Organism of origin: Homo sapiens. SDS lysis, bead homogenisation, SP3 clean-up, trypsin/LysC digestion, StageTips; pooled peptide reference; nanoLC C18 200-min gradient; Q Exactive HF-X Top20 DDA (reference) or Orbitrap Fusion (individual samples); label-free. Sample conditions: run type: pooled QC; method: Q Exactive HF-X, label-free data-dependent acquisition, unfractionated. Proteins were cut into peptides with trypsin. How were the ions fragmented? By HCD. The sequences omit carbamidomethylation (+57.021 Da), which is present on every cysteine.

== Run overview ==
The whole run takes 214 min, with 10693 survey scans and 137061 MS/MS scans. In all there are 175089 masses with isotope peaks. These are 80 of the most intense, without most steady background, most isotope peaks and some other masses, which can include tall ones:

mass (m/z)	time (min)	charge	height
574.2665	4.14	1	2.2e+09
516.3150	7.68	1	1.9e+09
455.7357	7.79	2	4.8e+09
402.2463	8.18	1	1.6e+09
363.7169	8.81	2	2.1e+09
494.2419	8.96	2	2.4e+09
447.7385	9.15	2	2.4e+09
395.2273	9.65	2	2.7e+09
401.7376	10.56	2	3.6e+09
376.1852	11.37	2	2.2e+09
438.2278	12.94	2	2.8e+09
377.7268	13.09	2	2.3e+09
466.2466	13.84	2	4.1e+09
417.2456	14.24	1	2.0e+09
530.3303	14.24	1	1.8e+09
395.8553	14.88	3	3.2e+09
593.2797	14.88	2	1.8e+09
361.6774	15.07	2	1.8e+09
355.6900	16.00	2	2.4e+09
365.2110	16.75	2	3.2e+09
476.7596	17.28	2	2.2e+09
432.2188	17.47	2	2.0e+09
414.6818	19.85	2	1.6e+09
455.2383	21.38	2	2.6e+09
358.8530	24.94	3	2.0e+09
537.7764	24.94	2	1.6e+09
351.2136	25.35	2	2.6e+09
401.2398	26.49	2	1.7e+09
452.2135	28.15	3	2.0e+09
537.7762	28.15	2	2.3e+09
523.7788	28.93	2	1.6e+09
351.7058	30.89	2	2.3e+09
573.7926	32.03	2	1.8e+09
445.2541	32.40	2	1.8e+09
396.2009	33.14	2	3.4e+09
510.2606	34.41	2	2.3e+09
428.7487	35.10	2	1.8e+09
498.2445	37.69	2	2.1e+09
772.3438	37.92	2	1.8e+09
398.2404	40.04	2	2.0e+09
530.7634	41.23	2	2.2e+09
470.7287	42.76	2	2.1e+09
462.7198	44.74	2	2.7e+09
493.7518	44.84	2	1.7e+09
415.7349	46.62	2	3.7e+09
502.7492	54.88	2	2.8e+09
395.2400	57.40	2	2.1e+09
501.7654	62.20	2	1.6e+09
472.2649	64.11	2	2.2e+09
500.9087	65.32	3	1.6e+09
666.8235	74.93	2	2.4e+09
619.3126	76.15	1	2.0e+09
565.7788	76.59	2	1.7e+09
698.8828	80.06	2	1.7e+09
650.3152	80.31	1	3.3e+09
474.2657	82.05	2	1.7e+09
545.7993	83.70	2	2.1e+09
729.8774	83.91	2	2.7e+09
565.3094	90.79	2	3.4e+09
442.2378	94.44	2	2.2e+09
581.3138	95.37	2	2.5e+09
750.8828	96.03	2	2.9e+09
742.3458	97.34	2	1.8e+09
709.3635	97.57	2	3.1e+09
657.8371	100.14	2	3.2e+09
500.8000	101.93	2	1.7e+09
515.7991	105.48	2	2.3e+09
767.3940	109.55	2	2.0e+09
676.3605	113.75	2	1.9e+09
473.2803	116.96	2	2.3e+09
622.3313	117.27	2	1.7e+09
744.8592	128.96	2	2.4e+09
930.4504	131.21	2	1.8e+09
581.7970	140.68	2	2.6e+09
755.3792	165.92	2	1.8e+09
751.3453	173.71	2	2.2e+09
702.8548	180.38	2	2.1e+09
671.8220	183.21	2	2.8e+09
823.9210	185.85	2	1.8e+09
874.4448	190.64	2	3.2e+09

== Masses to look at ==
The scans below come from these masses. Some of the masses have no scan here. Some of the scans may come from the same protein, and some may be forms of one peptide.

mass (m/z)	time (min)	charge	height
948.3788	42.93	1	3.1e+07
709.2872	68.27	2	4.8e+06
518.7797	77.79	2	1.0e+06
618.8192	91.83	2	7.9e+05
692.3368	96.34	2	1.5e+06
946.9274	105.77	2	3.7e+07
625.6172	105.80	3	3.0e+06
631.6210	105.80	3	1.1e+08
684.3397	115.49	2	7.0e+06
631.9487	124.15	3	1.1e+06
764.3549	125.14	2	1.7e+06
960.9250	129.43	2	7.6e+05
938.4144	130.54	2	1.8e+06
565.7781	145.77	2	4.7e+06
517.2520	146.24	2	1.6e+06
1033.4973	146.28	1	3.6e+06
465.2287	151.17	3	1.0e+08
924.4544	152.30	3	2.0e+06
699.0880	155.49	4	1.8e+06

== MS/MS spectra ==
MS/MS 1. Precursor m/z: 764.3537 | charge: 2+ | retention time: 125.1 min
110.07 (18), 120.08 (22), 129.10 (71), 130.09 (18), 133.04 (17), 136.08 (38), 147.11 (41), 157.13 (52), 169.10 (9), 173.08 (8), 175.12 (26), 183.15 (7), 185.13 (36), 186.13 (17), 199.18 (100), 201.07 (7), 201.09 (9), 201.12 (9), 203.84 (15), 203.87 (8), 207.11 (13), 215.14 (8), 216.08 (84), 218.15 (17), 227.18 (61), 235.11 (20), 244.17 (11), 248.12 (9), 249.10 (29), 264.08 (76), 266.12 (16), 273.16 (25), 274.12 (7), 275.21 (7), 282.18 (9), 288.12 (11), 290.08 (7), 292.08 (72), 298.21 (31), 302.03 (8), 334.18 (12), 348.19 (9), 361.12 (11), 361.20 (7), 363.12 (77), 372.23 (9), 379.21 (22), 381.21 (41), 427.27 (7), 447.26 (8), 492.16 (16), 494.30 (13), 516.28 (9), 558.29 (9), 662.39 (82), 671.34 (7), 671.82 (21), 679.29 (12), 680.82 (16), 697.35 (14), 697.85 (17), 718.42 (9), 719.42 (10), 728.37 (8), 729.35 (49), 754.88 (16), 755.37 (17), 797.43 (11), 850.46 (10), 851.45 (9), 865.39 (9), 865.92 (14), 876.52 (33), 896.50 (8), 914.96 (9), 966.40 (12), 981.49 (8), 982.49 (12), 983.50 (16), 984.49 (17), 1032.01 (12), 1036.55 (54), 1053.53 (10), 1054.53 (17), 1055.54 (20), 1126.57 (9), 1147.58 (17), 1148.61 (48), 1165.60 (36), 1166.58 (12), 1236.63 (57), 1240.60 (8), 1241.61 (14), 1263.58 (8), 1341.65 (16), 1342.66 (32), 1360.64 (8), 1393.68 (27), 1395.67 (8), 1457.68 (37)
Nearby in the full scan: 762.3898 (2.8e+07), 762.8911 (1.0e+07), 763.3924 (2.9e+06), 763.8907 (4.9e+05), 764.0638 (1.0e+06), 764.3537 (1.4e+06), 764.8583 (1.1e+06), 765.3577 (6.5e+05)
Identified fragments:
147.11	y(1) +K
218.15	y(2) +A
381.21	y(3) +Y
494.30	y(4) +I
662.39	y(6) +PA
876.52	y(8) +LT
1036.55	y(9) +C
1165.60	y(10) +E
1236.63	y(11) +A
292.08	b(2) +CM
363.12	b(3) +A
492.16	b(4) +E
129.10	y(1)-H2O
130.09	y(1)-NH3
201.12	y(2)-NH3
1147.58	y(10)-H2O
133.04	a(1)
264.08	a(2)
282.18	int(PAI)
348.19	int(AIY)
361.12	int(AEC)
516.28	int(PAIYA)
136.08	Y immonium
Putative peptide: CMAECLTPAIYAK
Probability: 99%

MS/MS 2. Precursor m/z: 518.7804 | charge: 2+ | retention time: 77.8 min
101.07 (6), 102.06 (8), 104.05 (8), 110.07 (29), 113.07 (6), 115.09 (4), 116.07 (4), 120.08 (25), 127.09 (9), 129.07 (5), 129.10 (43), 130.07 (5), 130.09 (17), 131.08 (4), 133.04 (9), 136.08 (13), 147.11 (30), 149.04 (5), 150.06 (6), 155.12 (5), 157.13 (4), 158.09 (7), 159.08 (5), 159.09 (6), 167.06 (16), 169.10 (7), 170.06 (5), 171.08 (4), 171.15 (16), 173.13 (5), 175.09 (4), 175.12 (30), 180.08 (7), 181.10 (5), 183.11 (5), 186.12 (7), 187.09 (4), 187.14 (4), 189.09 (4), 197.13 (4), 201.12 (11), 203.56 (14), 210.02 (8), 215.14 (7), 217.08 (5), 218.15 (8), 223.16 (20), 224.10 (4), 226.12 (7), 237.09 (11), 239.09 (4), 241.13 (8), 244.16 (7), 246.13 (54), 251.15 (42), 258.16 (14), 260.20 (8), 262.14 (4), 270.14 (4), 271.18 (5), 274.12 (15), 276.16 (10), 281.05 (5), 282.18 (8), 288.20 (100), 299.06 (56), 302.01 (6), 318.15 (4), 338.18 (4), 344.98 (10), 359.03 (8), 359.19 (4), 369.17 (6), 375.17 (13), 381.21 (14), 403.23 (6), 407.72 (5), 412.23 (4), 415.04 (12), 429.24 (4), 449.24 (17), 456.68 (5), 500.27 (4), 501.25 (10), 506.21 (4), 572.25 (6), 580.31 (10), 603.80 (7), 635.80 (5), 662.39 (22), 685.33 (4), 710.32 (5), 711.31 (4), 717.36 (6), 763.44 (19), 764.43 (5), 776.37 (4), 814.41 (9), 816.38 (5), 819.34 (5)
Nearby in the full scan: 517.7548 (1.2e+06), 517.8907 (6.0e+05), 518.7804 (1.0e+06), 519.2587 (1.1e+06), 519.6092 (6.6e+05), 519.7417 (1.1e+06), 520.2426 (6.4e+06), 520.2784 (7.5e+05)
Against scan 1, the neutral mass is about 491.15 Da lighter. Recurring here: that scan's y(1), y(2), y(3) and y(6).
Identified fragments:
147.11	y(1) +K
218.15	y(2) +A
381.21	y(3) +Y
662.39	y(6) +PAI
763.44	y(7) +T
274.12	b(2) +CL
375.17	b(3) +T
129.10	y(1)-H2O
130.09	y(1)-NH3
201.12	y(2)-NH3
133.04	a(1)
246.13	a(2)
270.14	int(TPA)
282.18	int(PAI)
136.08	Y immonium
Putative peptide: CLTPAIYAK
Probability: 98%

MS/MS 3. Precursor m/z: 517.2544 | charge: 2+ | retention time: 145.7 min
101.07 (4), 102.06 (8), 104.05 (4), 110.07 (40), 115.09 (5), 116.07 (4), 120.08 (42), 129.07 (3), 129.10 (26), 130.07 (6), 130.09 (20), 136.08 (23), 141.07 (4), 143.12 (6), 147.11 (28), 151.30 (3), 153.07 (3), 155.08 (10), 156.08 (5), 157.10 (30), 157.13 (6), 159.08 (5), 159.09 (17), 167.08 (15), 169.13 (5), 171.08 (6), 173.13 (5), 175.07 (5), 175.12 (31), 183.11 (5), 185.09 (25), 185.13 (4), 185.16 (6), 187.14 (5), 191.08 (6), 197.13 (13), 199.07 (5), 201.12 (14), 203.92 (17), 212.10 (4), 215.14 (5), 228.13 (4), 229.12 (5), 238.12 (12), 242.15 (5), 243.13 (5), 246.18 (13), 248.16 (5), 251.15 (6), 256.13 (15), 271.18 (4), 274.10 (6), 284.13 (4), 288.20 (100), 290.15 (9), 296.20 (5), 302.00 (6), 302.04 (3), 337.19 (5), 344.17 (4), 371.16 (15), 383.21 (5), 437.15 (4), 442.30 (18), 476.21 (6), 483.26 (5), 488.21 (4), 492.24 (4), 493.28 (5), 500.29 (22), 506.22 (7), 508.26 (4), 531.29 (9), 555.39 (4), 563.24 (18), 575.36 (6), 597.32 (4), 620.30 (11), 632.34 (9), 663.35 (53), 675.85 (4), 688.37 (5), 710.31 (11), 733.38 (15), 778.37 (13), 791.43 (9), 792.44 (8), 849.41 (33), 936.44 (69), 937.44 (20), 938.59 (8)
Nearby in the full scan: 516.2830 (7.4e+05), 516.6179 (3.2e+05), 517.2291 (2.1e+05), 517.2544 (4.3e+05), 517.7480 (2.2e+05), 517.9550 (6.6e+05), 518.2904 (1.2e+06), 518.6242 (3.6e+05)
Identified fragments:
175.12	y(1) +R
288.20	y(2) +L
500.29	y(4) +PD
663.35	y(5) +Y
778.37	y(6) +D
849.41	y(7) +A
936.44	y(8) +S
185.09	b(2) +PS
256.13	b(3) +A
371.16	b(4) +D
271.18	y(2)-NH3
483.26	y(4)-NH3
167.08	b(2)-H2O
238.12	b(3)-H2O
157.10	a(2)
228.13	a(3)
141.07	int(SA-H2O)
159.08	int(SA)
201.12	int(DL-CO)
229.12	int(DL)
274.10	int(SAD)
136.08	Y immonium
Putative peptide: PSADYPDLR
Probability: 99%

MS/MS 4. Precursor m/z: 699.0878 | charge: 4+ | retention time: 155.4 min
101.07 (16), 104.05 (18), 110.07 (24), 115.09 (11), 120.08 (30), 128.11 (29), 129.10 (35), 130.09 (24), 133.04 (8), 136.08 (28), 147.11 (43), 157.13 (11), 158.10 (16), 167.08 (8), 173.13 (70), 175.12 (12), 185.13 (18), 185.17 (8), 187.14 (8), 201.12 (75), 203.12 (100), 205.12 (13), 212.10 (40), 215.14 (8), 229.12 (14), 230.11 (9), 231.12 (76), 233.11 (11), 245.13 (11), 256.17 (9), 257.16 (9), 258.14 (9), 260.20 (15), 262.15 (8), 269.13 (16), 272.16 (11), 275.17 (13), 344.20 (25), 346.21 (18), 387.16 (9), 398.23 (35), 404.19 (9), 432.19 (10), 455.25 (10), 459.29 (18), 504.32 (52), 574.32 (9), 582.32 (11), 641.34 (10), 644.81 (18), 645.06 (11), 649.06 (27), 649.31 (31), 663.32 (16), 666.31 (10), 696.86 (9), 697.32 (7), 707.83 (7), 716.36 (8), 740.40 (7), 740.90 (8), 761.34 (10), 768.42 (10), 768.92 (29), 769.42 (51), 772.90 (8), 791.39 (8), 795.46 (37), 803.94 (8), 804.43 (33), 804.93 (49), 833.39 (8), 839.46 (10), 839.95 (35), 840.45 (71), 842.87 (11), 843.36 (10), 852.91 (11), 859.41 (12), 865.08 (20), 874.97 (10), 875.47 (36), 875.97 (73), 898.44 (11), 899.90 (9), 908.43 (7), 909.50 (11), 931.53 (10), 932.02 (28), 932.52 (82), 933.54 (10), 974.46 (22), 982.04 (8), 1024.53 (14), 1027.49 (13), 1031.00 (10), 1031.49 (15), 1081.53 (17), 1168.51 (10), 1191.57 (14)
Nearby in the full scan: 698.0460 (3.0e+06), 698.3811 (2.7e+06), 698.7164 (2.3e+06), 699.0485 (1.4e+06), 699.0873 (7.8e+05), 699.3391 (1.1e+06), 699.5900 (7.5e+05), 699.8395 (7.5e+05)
Identified fragments: -
Putative peptide: none found

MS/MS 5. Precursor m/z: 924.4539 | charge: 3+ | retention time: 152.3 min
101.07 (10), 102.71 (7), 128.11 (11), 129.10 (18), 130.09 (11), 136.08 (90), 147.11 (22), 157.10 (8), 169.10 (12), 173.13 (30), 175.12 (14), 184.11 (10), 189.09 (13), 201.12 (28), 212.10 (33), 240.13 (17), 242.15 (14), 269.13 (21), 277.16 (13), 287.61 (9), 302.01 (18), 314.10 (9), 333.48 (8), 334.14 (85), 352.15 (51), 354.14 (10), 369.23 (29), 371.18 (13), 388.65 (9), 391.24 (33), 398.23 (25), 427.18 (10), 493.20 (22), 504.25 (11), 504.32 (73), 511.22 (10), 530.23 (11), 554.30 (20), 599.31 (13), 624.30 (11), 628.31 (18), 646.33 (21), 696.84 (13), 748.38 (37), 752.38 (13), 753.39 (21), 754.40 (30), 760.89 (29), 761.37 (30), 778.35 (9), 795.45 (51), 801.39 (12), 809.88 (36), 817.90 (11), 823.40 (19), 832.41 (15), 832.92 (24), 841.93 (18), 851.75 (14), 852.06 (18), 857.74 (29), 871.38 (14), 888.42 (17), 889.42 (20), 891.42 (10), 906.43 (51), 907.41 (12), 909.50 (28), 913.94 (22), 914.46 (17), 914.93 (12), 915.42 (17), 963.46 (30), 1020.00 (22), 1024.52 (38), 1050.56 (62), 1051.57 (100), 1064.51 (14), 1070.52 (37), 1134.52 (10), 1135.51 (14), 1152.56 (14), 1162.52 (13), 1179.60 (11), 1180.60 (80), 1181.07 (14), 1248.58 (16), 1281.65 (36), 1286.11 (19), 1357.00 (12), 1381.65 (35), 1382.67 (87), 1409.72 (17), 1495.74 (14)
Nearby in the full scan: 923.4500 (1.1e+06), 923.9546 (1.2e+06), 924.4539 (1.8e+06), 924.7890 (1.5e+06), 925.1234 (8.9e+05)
Identified fragments:
147.11	y(1) +K
504.32	y(4) +PFI
795.45	y(7) +PGH
398.23	y(7)(2+)
909.50	y(8) +N
1024.52	y(9) +D
1180.60	y(11) +GV
1281.65	y(12) +T
1409.72	y(13) +Q
841.93	y(15)(2+) +CI
963.46	y(17)(2+) +DQ
1020.00	y(18)(2+) +L
1070.52	y(19)(2+) +T
1286.11	y(23)(2+)
857.74	y(23)(3+)
201.12	b(2) +VT
1134.52	b(21)(2+)
129.10	y(1)-H2O
130.09	y(1)-NH3
504.25	y(9)-NH3(2+)
696.84	y(13)-NH3(2+)
753.39	y(14)-NH3(2+)
832.92	y(15)-H2O(2+)
173.13	a(2)
269.13	int(PNG)
101.07	Q immonium
136.08	Y immonium
Putative peptide: VTPNGYTLDQCIQTGVDNPGHPFIK
Probability: 99%

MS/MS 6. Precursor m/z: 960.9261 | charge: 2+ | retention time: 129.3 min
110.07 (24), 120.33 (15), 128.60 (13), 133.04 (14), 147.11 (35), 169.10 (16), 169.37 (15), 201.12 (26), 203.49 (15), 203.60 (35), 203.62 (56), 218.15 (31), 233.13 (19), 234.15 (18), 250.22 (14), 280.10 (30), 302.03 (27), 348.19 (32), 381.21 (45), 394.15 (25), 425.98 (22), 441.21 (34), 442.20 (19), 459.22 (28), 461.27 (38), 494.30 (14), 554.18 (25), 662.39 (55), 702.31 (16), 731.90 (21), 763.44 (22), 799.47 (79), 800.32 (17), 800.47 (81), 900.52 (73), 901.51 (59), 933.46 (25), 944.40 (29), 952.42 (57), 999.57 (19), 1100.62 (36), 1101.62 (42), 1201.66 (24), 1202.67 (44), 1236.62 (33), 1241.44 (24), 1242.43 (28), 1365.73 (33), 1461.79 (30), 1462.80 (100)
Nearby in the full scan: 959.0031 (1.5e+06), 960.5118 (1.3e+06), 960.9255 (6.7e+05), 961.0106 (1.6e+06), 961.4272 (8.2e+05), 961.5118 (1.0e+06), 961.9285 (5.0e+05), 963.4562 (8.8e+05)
Compared with scan 1, the neutral mass is about 393.14 Da heavier. The peaks in common include that scan's y(1), y(2), y(3), y(4), y(6) and y(11).
Identified fragments:
147.11	y(1) +K
218.15	y(2) +A
381.21	y(3) +Y
494.30	y(4) +I
662.39	y(6) +PA
763.44	y(7) +T
1236.62	y(11)
280.10	b(2) +[Formyl]-HN
394.15	b(3) +N
554.18	b(4) +C
201.12	y(2)-NH3
1241.44	b(10)-H2O
1242.43	b(10)-NH3
952.42	prec-NH3(2+)
110.07	H immonium
133.04	C(cam) immonium
Putative peptide: [Formyl]-HNNCMAECLTPAIYAK
Probability: 80%

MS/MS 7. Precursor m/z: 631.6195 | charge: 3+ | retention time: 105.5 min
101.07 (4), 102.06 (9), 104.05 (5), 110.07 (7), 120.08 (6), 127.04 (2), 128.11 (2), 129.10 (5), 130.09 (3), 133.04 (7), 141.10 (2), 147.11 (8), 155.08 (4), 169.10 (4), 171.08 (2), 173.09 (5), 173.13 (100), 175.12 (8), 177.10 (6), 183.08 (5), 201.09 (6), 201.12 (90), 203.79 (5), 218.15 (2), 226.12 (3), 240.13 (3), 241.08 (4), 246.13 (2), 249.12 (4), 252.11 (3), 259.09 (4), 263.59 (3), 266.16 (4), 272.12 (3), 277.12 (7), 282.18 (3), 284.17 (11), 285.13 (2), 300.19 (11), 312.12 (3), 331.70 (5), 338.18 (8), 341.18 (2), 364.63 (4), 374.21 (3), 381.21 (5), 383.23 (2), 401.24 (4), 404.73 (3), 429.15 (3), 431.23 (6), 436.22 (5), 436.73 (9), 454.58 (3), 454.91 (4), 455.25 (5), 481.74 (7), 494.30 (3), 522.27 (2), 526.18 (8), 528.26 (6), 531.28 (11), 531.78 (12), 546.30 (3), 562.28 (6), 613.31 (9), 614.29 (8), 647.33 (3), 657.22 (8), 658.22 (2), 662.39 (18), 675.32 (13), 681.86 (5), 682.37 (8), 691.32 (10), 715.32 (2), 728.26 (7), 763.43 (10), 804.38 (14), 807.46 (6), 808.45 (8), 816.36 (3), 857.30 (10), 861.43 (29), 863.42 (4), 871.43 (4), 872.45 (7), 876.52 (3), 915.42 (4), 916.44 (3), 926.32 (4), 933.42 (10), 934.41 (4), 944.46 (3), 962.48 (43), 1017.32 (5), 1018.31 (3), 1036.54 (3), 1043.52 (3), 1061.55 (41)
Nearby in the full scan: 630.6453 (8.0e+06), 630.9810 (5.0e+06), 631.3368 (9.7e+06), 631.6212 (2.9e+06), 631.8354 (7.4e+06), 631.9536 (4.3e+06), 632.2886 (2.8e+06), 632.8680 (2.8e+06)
Relative to scan 1, this peptide measures about 365.14 Da heavier. Shared peaks include that scan's y(1), y(2), y(3), y(4), y(6), y(8) and y(9). Shifted by that mass: scan 1's b(2) to 657.22 (b(5) here), b(3) to 728.26 (b(6) here), b(4) to 857.30 (b(7) here).
Identified fragments:
147.11	y(1) +K
218.15	y(2) +A
381.21	y(3) +Y
494.30	y(4) +I
662.39	y(6) +PA
331.70	y(6)(2+)
763.43	y(7) +T
876.52	y(8) +L
1036.54	y(9) +C
252.11	b(2) +HN
526.18	b(4) +NC
263.59	b(4)(2+)
657.22	b(5) +M
728.26	b(6) +A
364.63	b(6)(2+)
857.30	b(7) +E
429.15	b(7)(2+)
1017.32	b(8) +C
129.10	y(1)-H2O
130.09	y(1)-NH3
201.12	y(2)-NH3
675.32	y(12)-H2O(2+)
282.18	int(PAI)
383.23	int(LTPA)
102.06	E immonium
104.05	M immonium
110.07	H immonium
133.04	C(cam) immonium
Putative peptide: HNNCMAECLTPAIYAK
Probability: 99%

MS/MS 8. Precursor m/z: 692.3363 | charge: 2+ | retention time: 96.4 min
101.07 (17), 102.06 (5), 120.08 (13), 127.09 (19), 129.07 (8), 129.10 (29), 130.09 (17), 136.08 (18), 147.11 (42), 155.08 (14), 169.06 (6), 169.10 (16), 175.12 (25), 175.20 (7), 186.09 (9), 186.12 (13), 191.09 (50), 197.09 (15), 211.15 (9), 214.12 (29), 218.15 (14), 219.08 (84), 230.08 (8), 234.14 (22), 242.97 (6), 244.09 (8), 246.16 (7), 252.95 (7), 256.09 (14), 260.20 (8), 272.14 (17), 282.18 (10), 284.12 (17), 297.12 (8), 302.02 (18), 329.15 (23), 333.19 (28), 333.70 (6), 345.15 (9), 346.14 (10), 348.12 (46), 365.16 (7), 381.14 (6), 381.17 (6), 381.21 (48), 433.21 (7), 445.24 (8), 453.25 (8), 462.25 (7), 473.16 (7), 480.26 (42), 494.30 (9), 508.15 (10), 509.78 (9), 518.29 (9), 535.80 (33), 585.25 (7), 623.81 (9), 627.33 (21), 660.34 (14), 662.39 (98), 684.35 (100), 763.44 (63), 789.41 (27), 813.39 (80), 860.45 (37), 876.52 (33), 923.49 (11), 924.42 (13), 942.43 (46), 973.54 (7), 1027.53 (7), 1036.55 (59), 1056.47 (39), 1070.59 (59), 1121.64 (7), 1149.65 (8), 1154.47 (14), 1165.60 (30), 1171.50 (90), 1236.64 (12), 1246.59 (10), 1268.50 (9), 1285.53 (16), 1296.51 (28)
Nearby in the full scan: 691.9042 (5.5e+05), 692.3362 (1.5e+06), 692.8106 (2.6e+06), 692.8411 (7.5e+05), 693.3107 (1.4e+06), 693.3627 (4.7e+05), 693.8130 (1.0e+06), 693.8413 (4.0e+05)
Against scan 1, this peptide measures about 144.03 Da lighter. Recurring here: scan 1's y(2), y(3), y(4), y(6), y(8), y(9), y(10) and y(11). Shifted by that mass: scan 1's b(3) to 219.08 (b(2) here), b(4) to 348.12 (b(3) here).
Identified fragments:
147.11	y(1) +K
218.15	y(2) +A
381.21	y(3) +Y
494.30	y(4) +I
662.39	y(6) +PA
763.44	y(7) +T
876.52	y(8) +L
1036.55	y(9) +C
1165.60	y(10) +E
1236.64	y(11) +A
219.08	b(2) +M[Oxidation]A
348.12	b(3) +E
508.15	b(4) +C
129.10	y(1)-H2O
130.09	y(1)-NH3
155.08	b(2)-CH4SO
284.12	b(3)-CH4SO
191.09	a(2)
660.34	prec-CH4SO(2+)
282.18	int(PAI)
445.24	int(PAIY)
102.06	E immonium
136.08	Y immonium
Putative peptide: M[Oxidation]AECLTPAIYAK
Probability: 99%

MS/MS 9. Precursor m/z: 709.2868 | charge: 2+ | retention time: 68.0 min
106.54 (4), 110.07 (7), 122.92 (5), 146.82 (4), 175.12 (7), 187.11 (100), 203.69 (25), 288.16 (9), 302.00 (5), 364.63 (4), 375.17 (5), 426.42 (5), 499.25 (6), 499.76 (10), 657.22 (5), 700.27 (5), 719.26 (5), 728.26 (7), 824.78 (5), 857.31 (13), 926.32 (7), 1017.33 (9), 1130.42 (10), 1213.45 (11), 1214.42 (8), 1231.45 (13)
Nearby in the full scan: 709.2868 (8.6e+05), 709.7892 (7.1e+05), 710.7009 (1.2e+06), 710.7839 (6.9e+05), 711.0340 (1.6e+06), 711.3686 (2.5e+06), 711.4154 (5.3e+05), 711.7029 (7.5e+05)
Against scan 7, this peptide measures about 475.28 Da lighter. Recurring here: that scan's b(5), b(6), b(6)(2+), b(7) and b(8). Moved by the same mass: that scan's y(6) to 187.11 (y(2) here), y(7) to 288.16 (y(3) here).
Identified fragments:
187.11	y(2) +PA
288.16	y(3) +T
657.22	b(5)
728.26	b(6) +A
364.63	b(6)(2+)
857.31	b(7) +E
1017.33	b(8) +C
1130.42	b(9) +L
1231.45	b(10) +T
1213.45	b(10)-H2O
1214.42	b(10)-NH3
700.27	prec-H2O(2+)
375.17	int(CLT)
110.07	H immonium
Putative peptide: HNNCMAECLTPA
Probability: 99%

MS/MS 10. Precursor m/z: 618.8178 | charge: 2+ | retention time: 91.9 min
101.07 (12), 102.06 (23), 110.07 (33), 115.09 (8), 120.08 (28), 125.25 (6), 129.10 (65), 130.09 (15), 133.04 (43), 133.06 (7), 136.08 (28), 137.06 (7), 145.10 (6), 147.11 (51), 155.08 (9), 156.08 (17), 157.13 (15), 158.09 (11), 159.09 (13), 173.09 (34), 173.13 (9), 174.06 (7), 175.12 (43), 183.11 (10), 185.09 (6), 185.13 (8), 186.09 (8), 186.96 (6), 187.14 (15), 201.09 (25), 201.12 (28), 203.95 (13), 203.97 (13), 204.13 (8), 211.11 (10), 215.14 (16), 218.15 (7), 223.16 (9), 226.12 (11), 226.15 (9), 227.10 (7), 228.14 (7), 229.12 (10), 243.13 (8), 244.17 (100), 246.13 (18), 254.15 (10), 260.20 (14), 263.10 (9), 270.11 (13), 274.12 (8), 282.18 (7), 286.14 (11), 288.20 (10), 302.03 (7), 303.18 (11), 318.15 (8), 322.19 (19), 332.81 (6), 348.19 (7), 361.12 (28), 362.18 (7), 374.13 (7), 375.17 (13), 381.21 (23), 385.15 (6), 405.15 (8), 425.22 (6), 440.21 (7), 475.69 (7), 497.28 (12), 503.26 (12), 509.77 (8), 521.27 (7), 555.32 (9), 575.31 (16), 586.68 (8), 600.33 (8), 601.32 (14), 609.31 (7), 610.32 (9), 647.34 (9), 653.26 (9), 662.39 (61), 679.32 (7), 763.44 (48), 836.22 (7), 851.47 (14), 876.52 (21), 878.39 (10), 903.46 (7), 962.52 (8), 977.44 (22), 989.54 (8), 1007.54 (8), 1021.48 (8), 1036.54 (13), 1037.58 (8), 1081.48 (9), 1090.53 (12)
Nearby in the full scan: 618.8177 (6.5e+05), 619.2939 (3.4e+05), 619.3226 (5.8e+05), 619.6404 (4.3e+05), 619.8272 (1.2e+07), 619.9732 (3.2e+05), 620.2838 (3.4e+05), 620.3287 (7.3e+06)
Against scan 2, the neutral mass is about 200.07 Da heavier. Recurring here: that scan's y(1), y(2), y(3), y(6) and y(7).
Identified fragments:
147.11	y(1) +K
218.15	y(2) +A
381.21	y(3) +Y
662.39	y(6) +PAI
763.44	y(7) +T
876.52	y(8) +L
1036.54	y(9) +C
201.09	b(2) +AE
361.12	b(3) +C
1090.53	b(10)
129.10	y(1)-H2O
130.09	y(1)-NH3
201.12	y(2)-NH3
509.77	y(9)-H2O(2+)
173.09	a(2)
282.18	int(PAI)
348.19	int(AIY)
375.17	int(CLT)
102.06	E immonium
133.04	C(cam) immonium
136.08	Y immonium
Putative peptide: AECLTPAIYAK
Probability: 99%

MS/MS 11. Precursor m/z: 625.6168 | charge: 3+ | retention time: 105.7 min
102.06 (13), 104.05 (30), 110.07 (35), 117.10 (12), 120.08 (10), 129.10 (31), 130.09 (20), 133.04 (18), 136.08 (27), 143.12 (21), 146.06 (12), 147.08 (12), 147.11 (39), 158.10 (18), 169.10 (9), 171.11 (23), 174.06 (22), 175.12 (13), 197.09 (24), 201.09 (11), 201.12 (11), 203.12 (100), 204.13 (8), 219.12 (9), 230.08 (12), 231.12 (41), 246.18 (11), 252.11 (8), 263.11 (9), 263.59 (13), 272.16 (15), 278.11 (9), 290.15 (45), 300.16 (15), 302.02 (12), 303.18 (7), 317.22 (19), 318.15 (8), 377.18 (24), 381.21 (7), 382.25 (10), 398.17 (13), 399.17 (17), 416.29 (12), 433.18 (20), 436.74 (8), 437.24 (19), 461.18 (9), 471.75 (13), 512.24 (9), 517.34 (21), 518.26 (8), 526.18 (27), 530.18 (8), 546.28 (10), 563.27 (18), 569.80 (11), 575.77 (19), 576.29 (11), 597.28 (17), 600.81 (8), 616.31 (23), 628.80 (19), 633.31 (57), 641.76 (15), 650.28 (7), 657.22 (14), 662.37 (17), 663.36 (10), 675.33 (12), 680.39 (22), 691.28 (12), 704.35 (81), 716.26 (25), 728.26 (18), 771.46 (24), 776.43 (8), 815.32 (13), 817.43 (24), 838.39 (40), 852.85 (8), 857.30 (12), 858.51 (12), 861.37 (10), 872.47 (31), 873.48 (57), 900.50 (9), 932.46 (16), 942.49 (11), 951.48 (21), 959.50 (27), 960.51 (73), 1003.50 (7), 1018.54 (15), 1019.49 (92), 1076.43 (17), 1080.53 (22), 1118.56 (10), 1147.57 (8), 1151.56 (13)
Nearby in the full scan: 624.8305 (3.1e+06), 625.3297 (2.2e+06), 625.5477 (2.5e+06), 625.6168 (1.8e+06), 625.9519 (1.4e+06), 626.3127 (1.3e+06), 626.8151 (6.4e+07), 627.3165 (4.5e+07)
Relative to scan 7, the neutral mass is about 18.01 Da lighter. Shared peaks include scan 7's b(2), b(4), b(4)(2+), b(5), b(6), b(7) and y(1). Moved by the same mass: that scan's y(8) to 858.51, y(9) to 1018.54.
Identified fragments:
147.11	y(1) +K
858.51	y(8)
1018.54	y(9) +C
1147.57	y(10) +E
675.33	y(12)(2+) +MA
252.11	b(2) +HN
526.18	b(4) +NC
263.59	b(4)(2+)
657.22	b(5) +M
728.26	b(6) +A
857.30	b(7) +E
691.28	b(12)(2+)
129.10	y(1)-H2O
130.09	y(1)-NH3
201.12	y(2)-NH3
600.81	y(11)-H2O(2+)
102.06	E immonium
104.05	M immonium
110.07	H immonium
133.04	C(cam) immonium
136.08	Y immonium
Putative peptide: HNNCMAECLT[Dehydrated]PAIYAK
Probability: 70%

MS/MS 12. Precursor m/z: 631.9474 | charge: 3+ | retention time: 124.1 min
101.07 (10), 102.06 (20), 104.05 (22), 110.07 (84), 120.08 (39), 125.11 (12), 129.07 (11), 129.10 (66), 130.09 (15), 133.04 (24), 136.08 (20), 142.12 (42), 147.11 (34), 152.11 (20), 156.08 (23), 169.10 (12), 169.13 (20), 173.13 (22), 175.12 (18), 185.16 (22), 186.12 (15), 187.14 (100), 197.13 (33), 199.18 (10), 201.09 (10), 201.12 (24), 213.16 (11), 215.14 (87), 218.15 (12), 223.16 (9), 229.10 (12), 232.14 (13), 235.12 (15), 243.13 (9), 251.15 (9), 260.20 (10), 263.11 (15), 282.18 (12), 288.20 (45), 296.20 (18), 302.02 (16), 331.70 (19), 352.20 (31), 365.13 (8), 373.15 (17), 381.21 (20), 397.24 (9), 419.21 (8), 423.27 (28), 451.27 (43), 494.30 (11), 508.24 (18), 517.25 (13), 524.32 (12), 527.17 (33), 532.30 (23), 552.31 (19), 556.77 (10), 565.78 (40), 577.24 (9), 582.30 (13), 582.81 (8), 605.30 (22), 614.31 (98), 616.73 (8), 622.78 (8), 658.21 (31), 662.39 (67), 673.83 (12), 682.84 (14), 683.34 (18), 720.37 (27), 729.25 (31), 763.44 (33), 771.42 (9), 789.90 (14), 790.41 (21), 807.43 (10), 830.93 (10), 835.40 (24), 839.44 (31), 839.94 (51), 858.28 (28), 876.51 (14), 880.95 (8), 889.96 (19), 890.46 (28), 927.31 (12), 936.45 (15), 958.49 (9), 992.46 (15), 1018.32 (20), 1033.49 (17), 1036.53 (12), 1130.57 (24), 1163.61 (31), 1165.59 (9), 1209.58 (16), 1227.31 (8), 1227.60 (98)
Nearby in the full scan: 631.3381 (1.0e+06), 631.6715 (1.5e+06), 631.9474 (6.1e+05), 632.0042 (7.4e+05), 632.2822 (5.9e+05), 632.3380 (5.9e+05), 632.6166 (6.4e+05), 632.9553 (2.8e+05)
Relative to scan 7, this peptide measures about 0.98 Da heavier. The peaks in common include that scan's y(2), y(3), y(4), y(6), y(6)(2+), y(7), y(8) and y(9). Shifted by that mass, divided by the ion's charge: that scan's b(4) to 527.17, b(5) to 658.21, b(6) to 729.25, b(6)(2+) to 365.13, b(7) to 858.28.
Identified fragments:
147.11	y(1) +K
218.15	y(2) +A
381.21	y(3) +Y
494.30	y(4) +I
662.39	y(6) +PA
331.70	y(6)(2+)
763.44	y(7) +T
876.51	y(8) +L
1036.53	y(9) +C
1165.59	y(10) +E
527.17	b(4)
658.21	b(5) +M
729.25	b(6) +A
365.13	b(6)(2+)
858.28	b(7) +E
1018.32	b(8) +C
616.73	b(10)(2+) +LT
129.10	y(1)-H2O
130.09	y(1)-NH3
201.12	y(2)-NH3
282.18	int(PAI)
102.06	E immonium
104.05	M immonium
110.07	H immonium
133.04	C(cam) immonium
136.08	Y immonium
Putative peptide: HN[Deamidated]NCMAECLTPAIYAK
Probability: 65%
Alternative assignments: HNN[Deamidated]CMAECLTPAIYAK (confidence 35%)
Same sequence; the site is what is uncertain.

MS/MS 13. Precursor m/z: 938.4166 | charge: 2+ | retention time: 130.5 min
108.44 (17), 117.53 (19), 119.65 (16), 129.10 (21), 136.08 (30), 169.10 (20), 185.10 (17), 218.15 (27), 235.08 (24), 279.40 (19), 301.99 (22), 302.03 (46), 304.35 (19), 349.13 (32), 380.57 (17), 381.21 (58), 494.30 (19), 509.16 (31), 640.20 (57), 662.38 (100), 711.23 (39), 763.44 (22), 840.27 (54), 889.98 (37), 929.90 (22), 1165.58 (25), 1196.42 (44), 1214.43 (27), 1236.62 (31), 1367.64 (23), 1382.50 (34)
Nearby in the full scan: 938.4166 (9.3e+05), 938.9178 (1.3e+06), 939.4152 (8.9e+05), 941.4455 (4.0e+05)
Against scan 7, the neutral mass is about 17.02 Da lighter. The peaks in common include that scan's y(2), y(3), y(4), y(6) and y(7). Moved by the same mass: that scan's b(2) to 235.08, b(4) to 509.16, b(5) to 640.20, b(6) to 711.23, b(7) to 840.27.
Identified fragments:
218.15	y(2) +AK
381.21	y(3) +Y
494.30	y(4) +I
662.38	y(6) +PA
763.44	y(7) +T
1165.58	y(10) +ECL
1236.62	y(11) +A
235.08	b(2) +HN[Ammonia-loss]
349.13	b(3) +N
509.16	b(4) +C
640.20	b(5) +M
711.23	b(6) +A
840.27	b(7) +E
1214.43	b(10) +CLT
129.10	y(1)-H2O
1196.42	b(10)-H2O
929.90	prec-NH3(2+)
169.10	int(PA)
136.08	Y immonium
Putative peptide: HN[Ammonia-loss]NCMAECLTPAIYAK
Probability: 60%
Alternative assignments: HNN[Ammonia-loss]CMAECLTPAIYAK (confidence 10%)
Same sequence; the site is what is uncertain.

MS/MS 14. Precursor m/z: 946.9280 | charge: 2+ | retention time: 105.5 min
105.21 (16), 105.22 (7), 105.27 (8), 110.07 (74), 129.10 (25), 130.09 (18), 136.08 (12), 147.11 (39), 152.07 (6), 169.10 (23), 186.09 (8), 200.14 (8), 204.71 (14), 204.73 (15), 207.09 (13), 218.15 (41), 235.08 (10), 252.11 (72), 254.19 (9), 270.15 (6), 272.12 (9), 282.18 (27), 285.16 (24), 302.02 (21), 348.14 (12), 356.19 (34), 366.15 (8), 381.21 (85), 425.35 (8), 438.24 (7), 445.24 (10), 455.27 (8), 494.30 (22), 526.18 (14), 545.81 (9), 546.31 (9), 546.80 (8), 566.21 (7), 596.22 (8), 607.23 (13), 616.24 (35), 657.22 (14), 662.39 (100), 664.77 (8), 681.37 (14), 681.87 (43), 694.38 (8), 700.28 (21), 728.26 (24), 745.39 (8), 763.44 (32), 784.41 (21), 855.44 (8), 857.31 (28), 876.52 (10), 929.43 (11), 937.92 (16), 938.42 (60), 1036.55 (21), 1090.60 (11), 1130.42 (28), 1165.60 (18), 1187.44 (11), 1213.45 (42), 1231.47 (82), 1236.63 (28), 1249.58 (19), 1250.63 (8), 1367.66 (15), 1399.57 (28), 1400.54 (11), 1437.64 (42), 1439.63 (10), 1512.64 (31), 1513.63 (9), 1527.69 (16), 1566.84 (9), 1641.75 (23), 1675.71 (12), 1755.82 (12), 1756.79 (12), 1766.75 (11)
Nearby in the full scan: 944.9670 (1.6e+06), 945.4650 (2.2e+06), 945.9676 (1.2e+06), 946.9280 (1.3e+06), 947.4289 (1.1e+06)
The same neutral mass as scan 7, in a different charge state and at about the same time. Recurring here: scan 7's y(1), y(2), y(3), y(4), y(6), y(7), y(8) and y(9).
Identified fragments:
147.11	y(1) +K
218.15	y(2) +A
381.21	y(3) +Y
494.30	y(4) +I
662.39	y(6) +PA
763.44	y(7) +T
876.52	y(8) +L
1036.55	y(9) +C
1165.60	y(10) +E
1236.63	y(11) +A
1367.66	y(12) +M
1527.69	y(13) +C
1641.75	y(14) +N
252.11	b(2) +HN
366.15	b(3) +N
526.18	b(4) +C
657.22	b(5) +M
728.26	b(6) +A
857.31	b(7) +E
1130.42	b(9) +CL
1231.47	b(10) +T
616.24	b(10)(2+)
664.77	b(11)(2+) +P
1399.57	b(12) +A
700.28	b(12)(2+)
1512.64	b(13) +I
1675.71	b(14) +Y
129.10	y(1)-H2O
130.09	y(1)-NH3
200.14	y(2)-H2O
235.08	b(2)-NH3
348.14	b(3)-H2O
1213.45	b(10)-H2O
607.23	b(10)-H2O(2+)
937.92	prec-H2O(2+)
938.42	prec-NH3(2+)
169.10	int(PA)
270.15	int(TPA)
282.18	int(PAI)
445.24	int(PAIY)
110.07	H immonium
136.08	Y immonium
Putative peptide: HNNCMAECLTPAIYAK
Probability: 99%

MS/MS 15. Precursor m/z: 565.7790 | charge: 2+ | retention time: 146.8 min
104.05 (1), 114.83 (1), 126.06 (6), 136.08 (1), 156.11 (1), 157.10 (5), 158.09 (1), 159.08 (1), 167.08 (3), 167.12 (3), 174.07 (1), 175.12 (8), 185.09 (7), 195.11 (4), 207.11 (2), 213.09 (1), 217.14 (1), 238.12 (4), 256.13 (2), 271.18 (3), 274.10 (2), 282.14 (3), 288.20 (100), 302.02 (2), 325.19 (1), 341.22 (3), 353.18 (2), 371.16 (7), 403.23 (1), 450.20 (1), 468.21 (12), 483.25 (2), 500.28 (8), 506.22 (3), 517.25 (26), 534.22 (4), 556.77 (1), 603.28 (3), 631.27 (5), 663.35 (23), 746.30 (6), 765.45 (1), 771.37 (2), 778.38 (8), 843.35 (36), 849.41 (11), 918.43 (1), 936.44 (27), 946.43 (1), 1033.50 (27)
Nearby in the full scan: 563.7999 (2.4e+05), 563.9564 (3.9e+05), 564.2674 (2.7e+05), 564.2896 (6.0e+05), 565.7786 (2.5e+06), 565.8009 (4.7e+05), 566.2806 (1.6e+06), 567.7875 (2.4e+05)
Compared with scan 3, this peptide measures about 97.05 Da heavier. Shared peaks include scan 3's y(1), y(2), y(4), y(5), y(6), y(7) and y(8). Shifted by that mass: scan 3's b(2) to 282.14 (b(3) here), b(3) to 353.18 (b(4) here), b(4) to 468.21 (b(5) here).
Identified fragments:
175.12	y(1) +R
288.20	y(2) +L
403.23	y(3) +D
500.28	y(4) +P
663.35	y(5) +Y
778.38	y(6) +D
849.41	y(7) +A
936.44	y(8) +S
1033.50	y(9) +P
517.25	y(9)(2+)
195.11	b(2) +PP
282.14	b(3) +S
353.18	b(4) +A
468.21	b(5) +D
631.27	b(6) +Y
843.35	b(8) +PD
158.09	y(1)-NH3
271.18	y(2)-NH3
483.25	y(4)-NH3
918.43	y(8)-H2O
450.20	b(5)-H2O
167.12	a(2)
325.19	a(4)
603.28	a(6)
556.77	prec-H2O(2+)
157.10	int(PS-CO)
159.08	int(SA)
167.08	int(PS-H2O)
185.09	int(PS)
213.09	int(PD)
238.12	int(PSA-H2O)
256.13	int(PSA)
274.10	int(SAD)
371.16	int(PSAD)
534.22	int(PSADY)
136.08	Y immonium
Putative peptide: PPSADYPDLR
Probability: 99%

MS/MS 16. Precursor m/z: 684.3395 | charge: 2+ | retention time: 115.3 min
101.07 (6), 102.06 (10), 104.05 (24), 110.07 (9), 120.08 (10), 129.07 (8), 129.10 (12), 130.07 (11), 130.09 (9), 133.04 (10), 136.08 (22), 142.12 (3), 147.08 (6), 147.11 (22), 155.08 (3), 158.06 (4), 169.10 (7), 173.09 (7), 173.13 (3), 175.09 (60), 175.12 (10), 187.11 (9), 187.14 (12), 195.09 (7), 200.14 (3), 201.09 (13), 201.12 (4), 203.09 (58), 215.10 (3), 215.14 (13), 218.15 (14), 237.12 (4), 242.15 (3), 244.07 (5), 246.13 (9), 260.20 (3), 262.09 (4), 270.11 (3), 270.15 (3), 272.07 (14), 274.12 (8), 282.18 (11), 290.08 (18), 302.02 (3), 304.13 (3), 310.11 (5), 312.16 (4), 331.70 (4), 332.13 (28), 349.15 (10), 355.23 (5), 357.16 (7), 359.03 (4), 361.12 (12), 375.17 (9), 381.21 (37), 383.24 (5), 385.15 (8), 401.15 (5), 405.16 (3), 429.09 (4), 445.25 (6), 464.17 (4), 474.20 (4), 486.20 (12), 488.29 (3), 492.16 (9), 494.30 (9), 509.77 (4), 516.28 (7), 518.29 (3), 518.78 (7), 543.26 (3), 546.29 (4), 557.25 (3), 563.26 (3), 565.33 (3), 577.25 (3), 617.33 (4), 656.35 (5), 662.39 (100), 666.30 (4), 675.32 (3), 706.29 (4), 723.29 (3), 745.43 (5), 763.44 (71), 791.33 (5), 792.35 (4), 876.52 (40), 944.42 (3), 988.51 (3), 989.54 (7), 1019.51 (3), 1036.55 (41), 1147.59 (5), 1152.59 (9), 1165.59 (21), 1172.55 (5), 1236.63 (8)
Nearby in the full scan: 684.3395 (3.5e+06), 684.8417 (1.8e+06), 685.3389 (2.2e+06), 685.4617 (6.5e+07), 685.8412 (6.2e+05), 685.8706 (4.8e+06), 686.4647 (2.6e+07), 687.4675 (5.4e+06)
Against scan 8, the neutral mass is about 15.99 Da lighter. Shared peaks include scan 8's y(3), y(4), y(6), y(7), y(8), y(9), y(10) and y(11). Moved by the same mass: scan 8's b(2) to 203.09, b(3) to 332.13, b(4) to 492.16.
Identified fragments:
147.11	y(1) +K
218.15	y(2) +A
381.21	y(3) +Y
494.30	y(4) +I
565.33	y(5) +A
662.39	y(6) +P
331.70	y(6)(2+)
763.44	y(7) +T
876.52	y(8) +L
1036.55	y(9) +C
518.78	y(9)(2+)
1165.59	y(10) +E
1236.63	y(11) +A
203.09	b(2) +MA
332.13	b(3) +E
492.16	b(4) +C
706.29	b(6) +LT
129.10	y(1)-H2O
130.09	y(1)-NH3
200.14	y(2)-H2O
201.12	y(2)-NH3
745.43	y(7)-H2O
509.77	y(9)-H2O(2+)
1147.59	y(10)-H2O
175.09	a(2)
304.13	a(3)
169.10	int(PA)
173.09	int(AE-CO)
187.14	int(LT-CO)
201.09	int(AE)
215.14	int(LT)
246.13	int(CL-CO)
262.09	int(EC-CO)
270.15	int(TPA)
272.07	int(EC-H2O)
274.12	int(CL)
282.18	int(PAI)
290.08	int(EC)
361.12	int(AEC)
445.25	int(PAIY)
474.20	int(AECL)
516.28	int(PAIYA)
102.06	E immonium
104.05	M immonium
133.04	C(cam) immonium
136.08	Y immonium
Putative peptide: MAECLTPAIYAK
Probability: 99%

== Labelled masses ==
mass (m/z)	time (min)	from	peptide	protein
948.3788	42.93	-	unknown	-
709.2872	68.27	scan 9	HNNCMAECLTPA	CKMT2
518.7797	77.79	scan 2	CLTPAIYAK	CKMT2
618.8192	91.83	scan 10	AECLTPAIYAK	CKMT2
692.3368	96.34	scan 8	M[Oxidation]AECLTPAIYAK	CKMT2
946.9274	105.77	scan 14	HNNCMAECLTPAIYAK	CKMT2
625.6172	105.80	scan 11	HNNCMAECLT[Dehydrated]PAIYAK (uncertain)	CKMT2, if the peptide is right
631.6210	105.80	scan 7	HNNCMAECLTPAIYAK	CKMT2
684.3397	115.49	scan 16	MAECLTPAIYAK	CKMT2
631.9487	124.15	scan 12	HN[Deamidated]NCMAECLTPAIYAK (site uncertain)	CKMT2
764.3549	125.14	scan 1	CMAECLTPAIYAK	CKMT2
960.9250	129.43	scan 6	[Formyl]-HNNCMAECLTPAIYAK (uncertain)	CKMT2, if the peptide is right
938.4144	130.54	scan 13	HN[Ammonia-loss]NCMAECLTPAIYAK (uncertain)	CKMT2, if the peptide is right
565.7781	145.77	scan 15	PPSADYPDLR	CKMT2
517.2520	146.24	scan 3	PSADYPDLR	CKMT2
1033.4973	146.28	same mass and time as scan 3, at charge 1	PSADYPDLR	CKMT2
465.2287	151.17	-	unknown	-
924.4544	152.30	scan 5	VTPNGYTLDQCIQTGVDNPGHPFIK	CKMT2
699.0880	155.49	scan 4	unknown	-

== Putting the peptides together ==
- Scans 1, 2, 3, 5, 7, 8, 9, 10, 12, 14, 15 and 16: 9 peptides of Creatine kinase S-type, mitochondrial (CKMT2, P17540). These scans cover residues 49-58, 60-75 and 80-104 of its 419 residues. Scans 6, 11 and 13 may belong here too.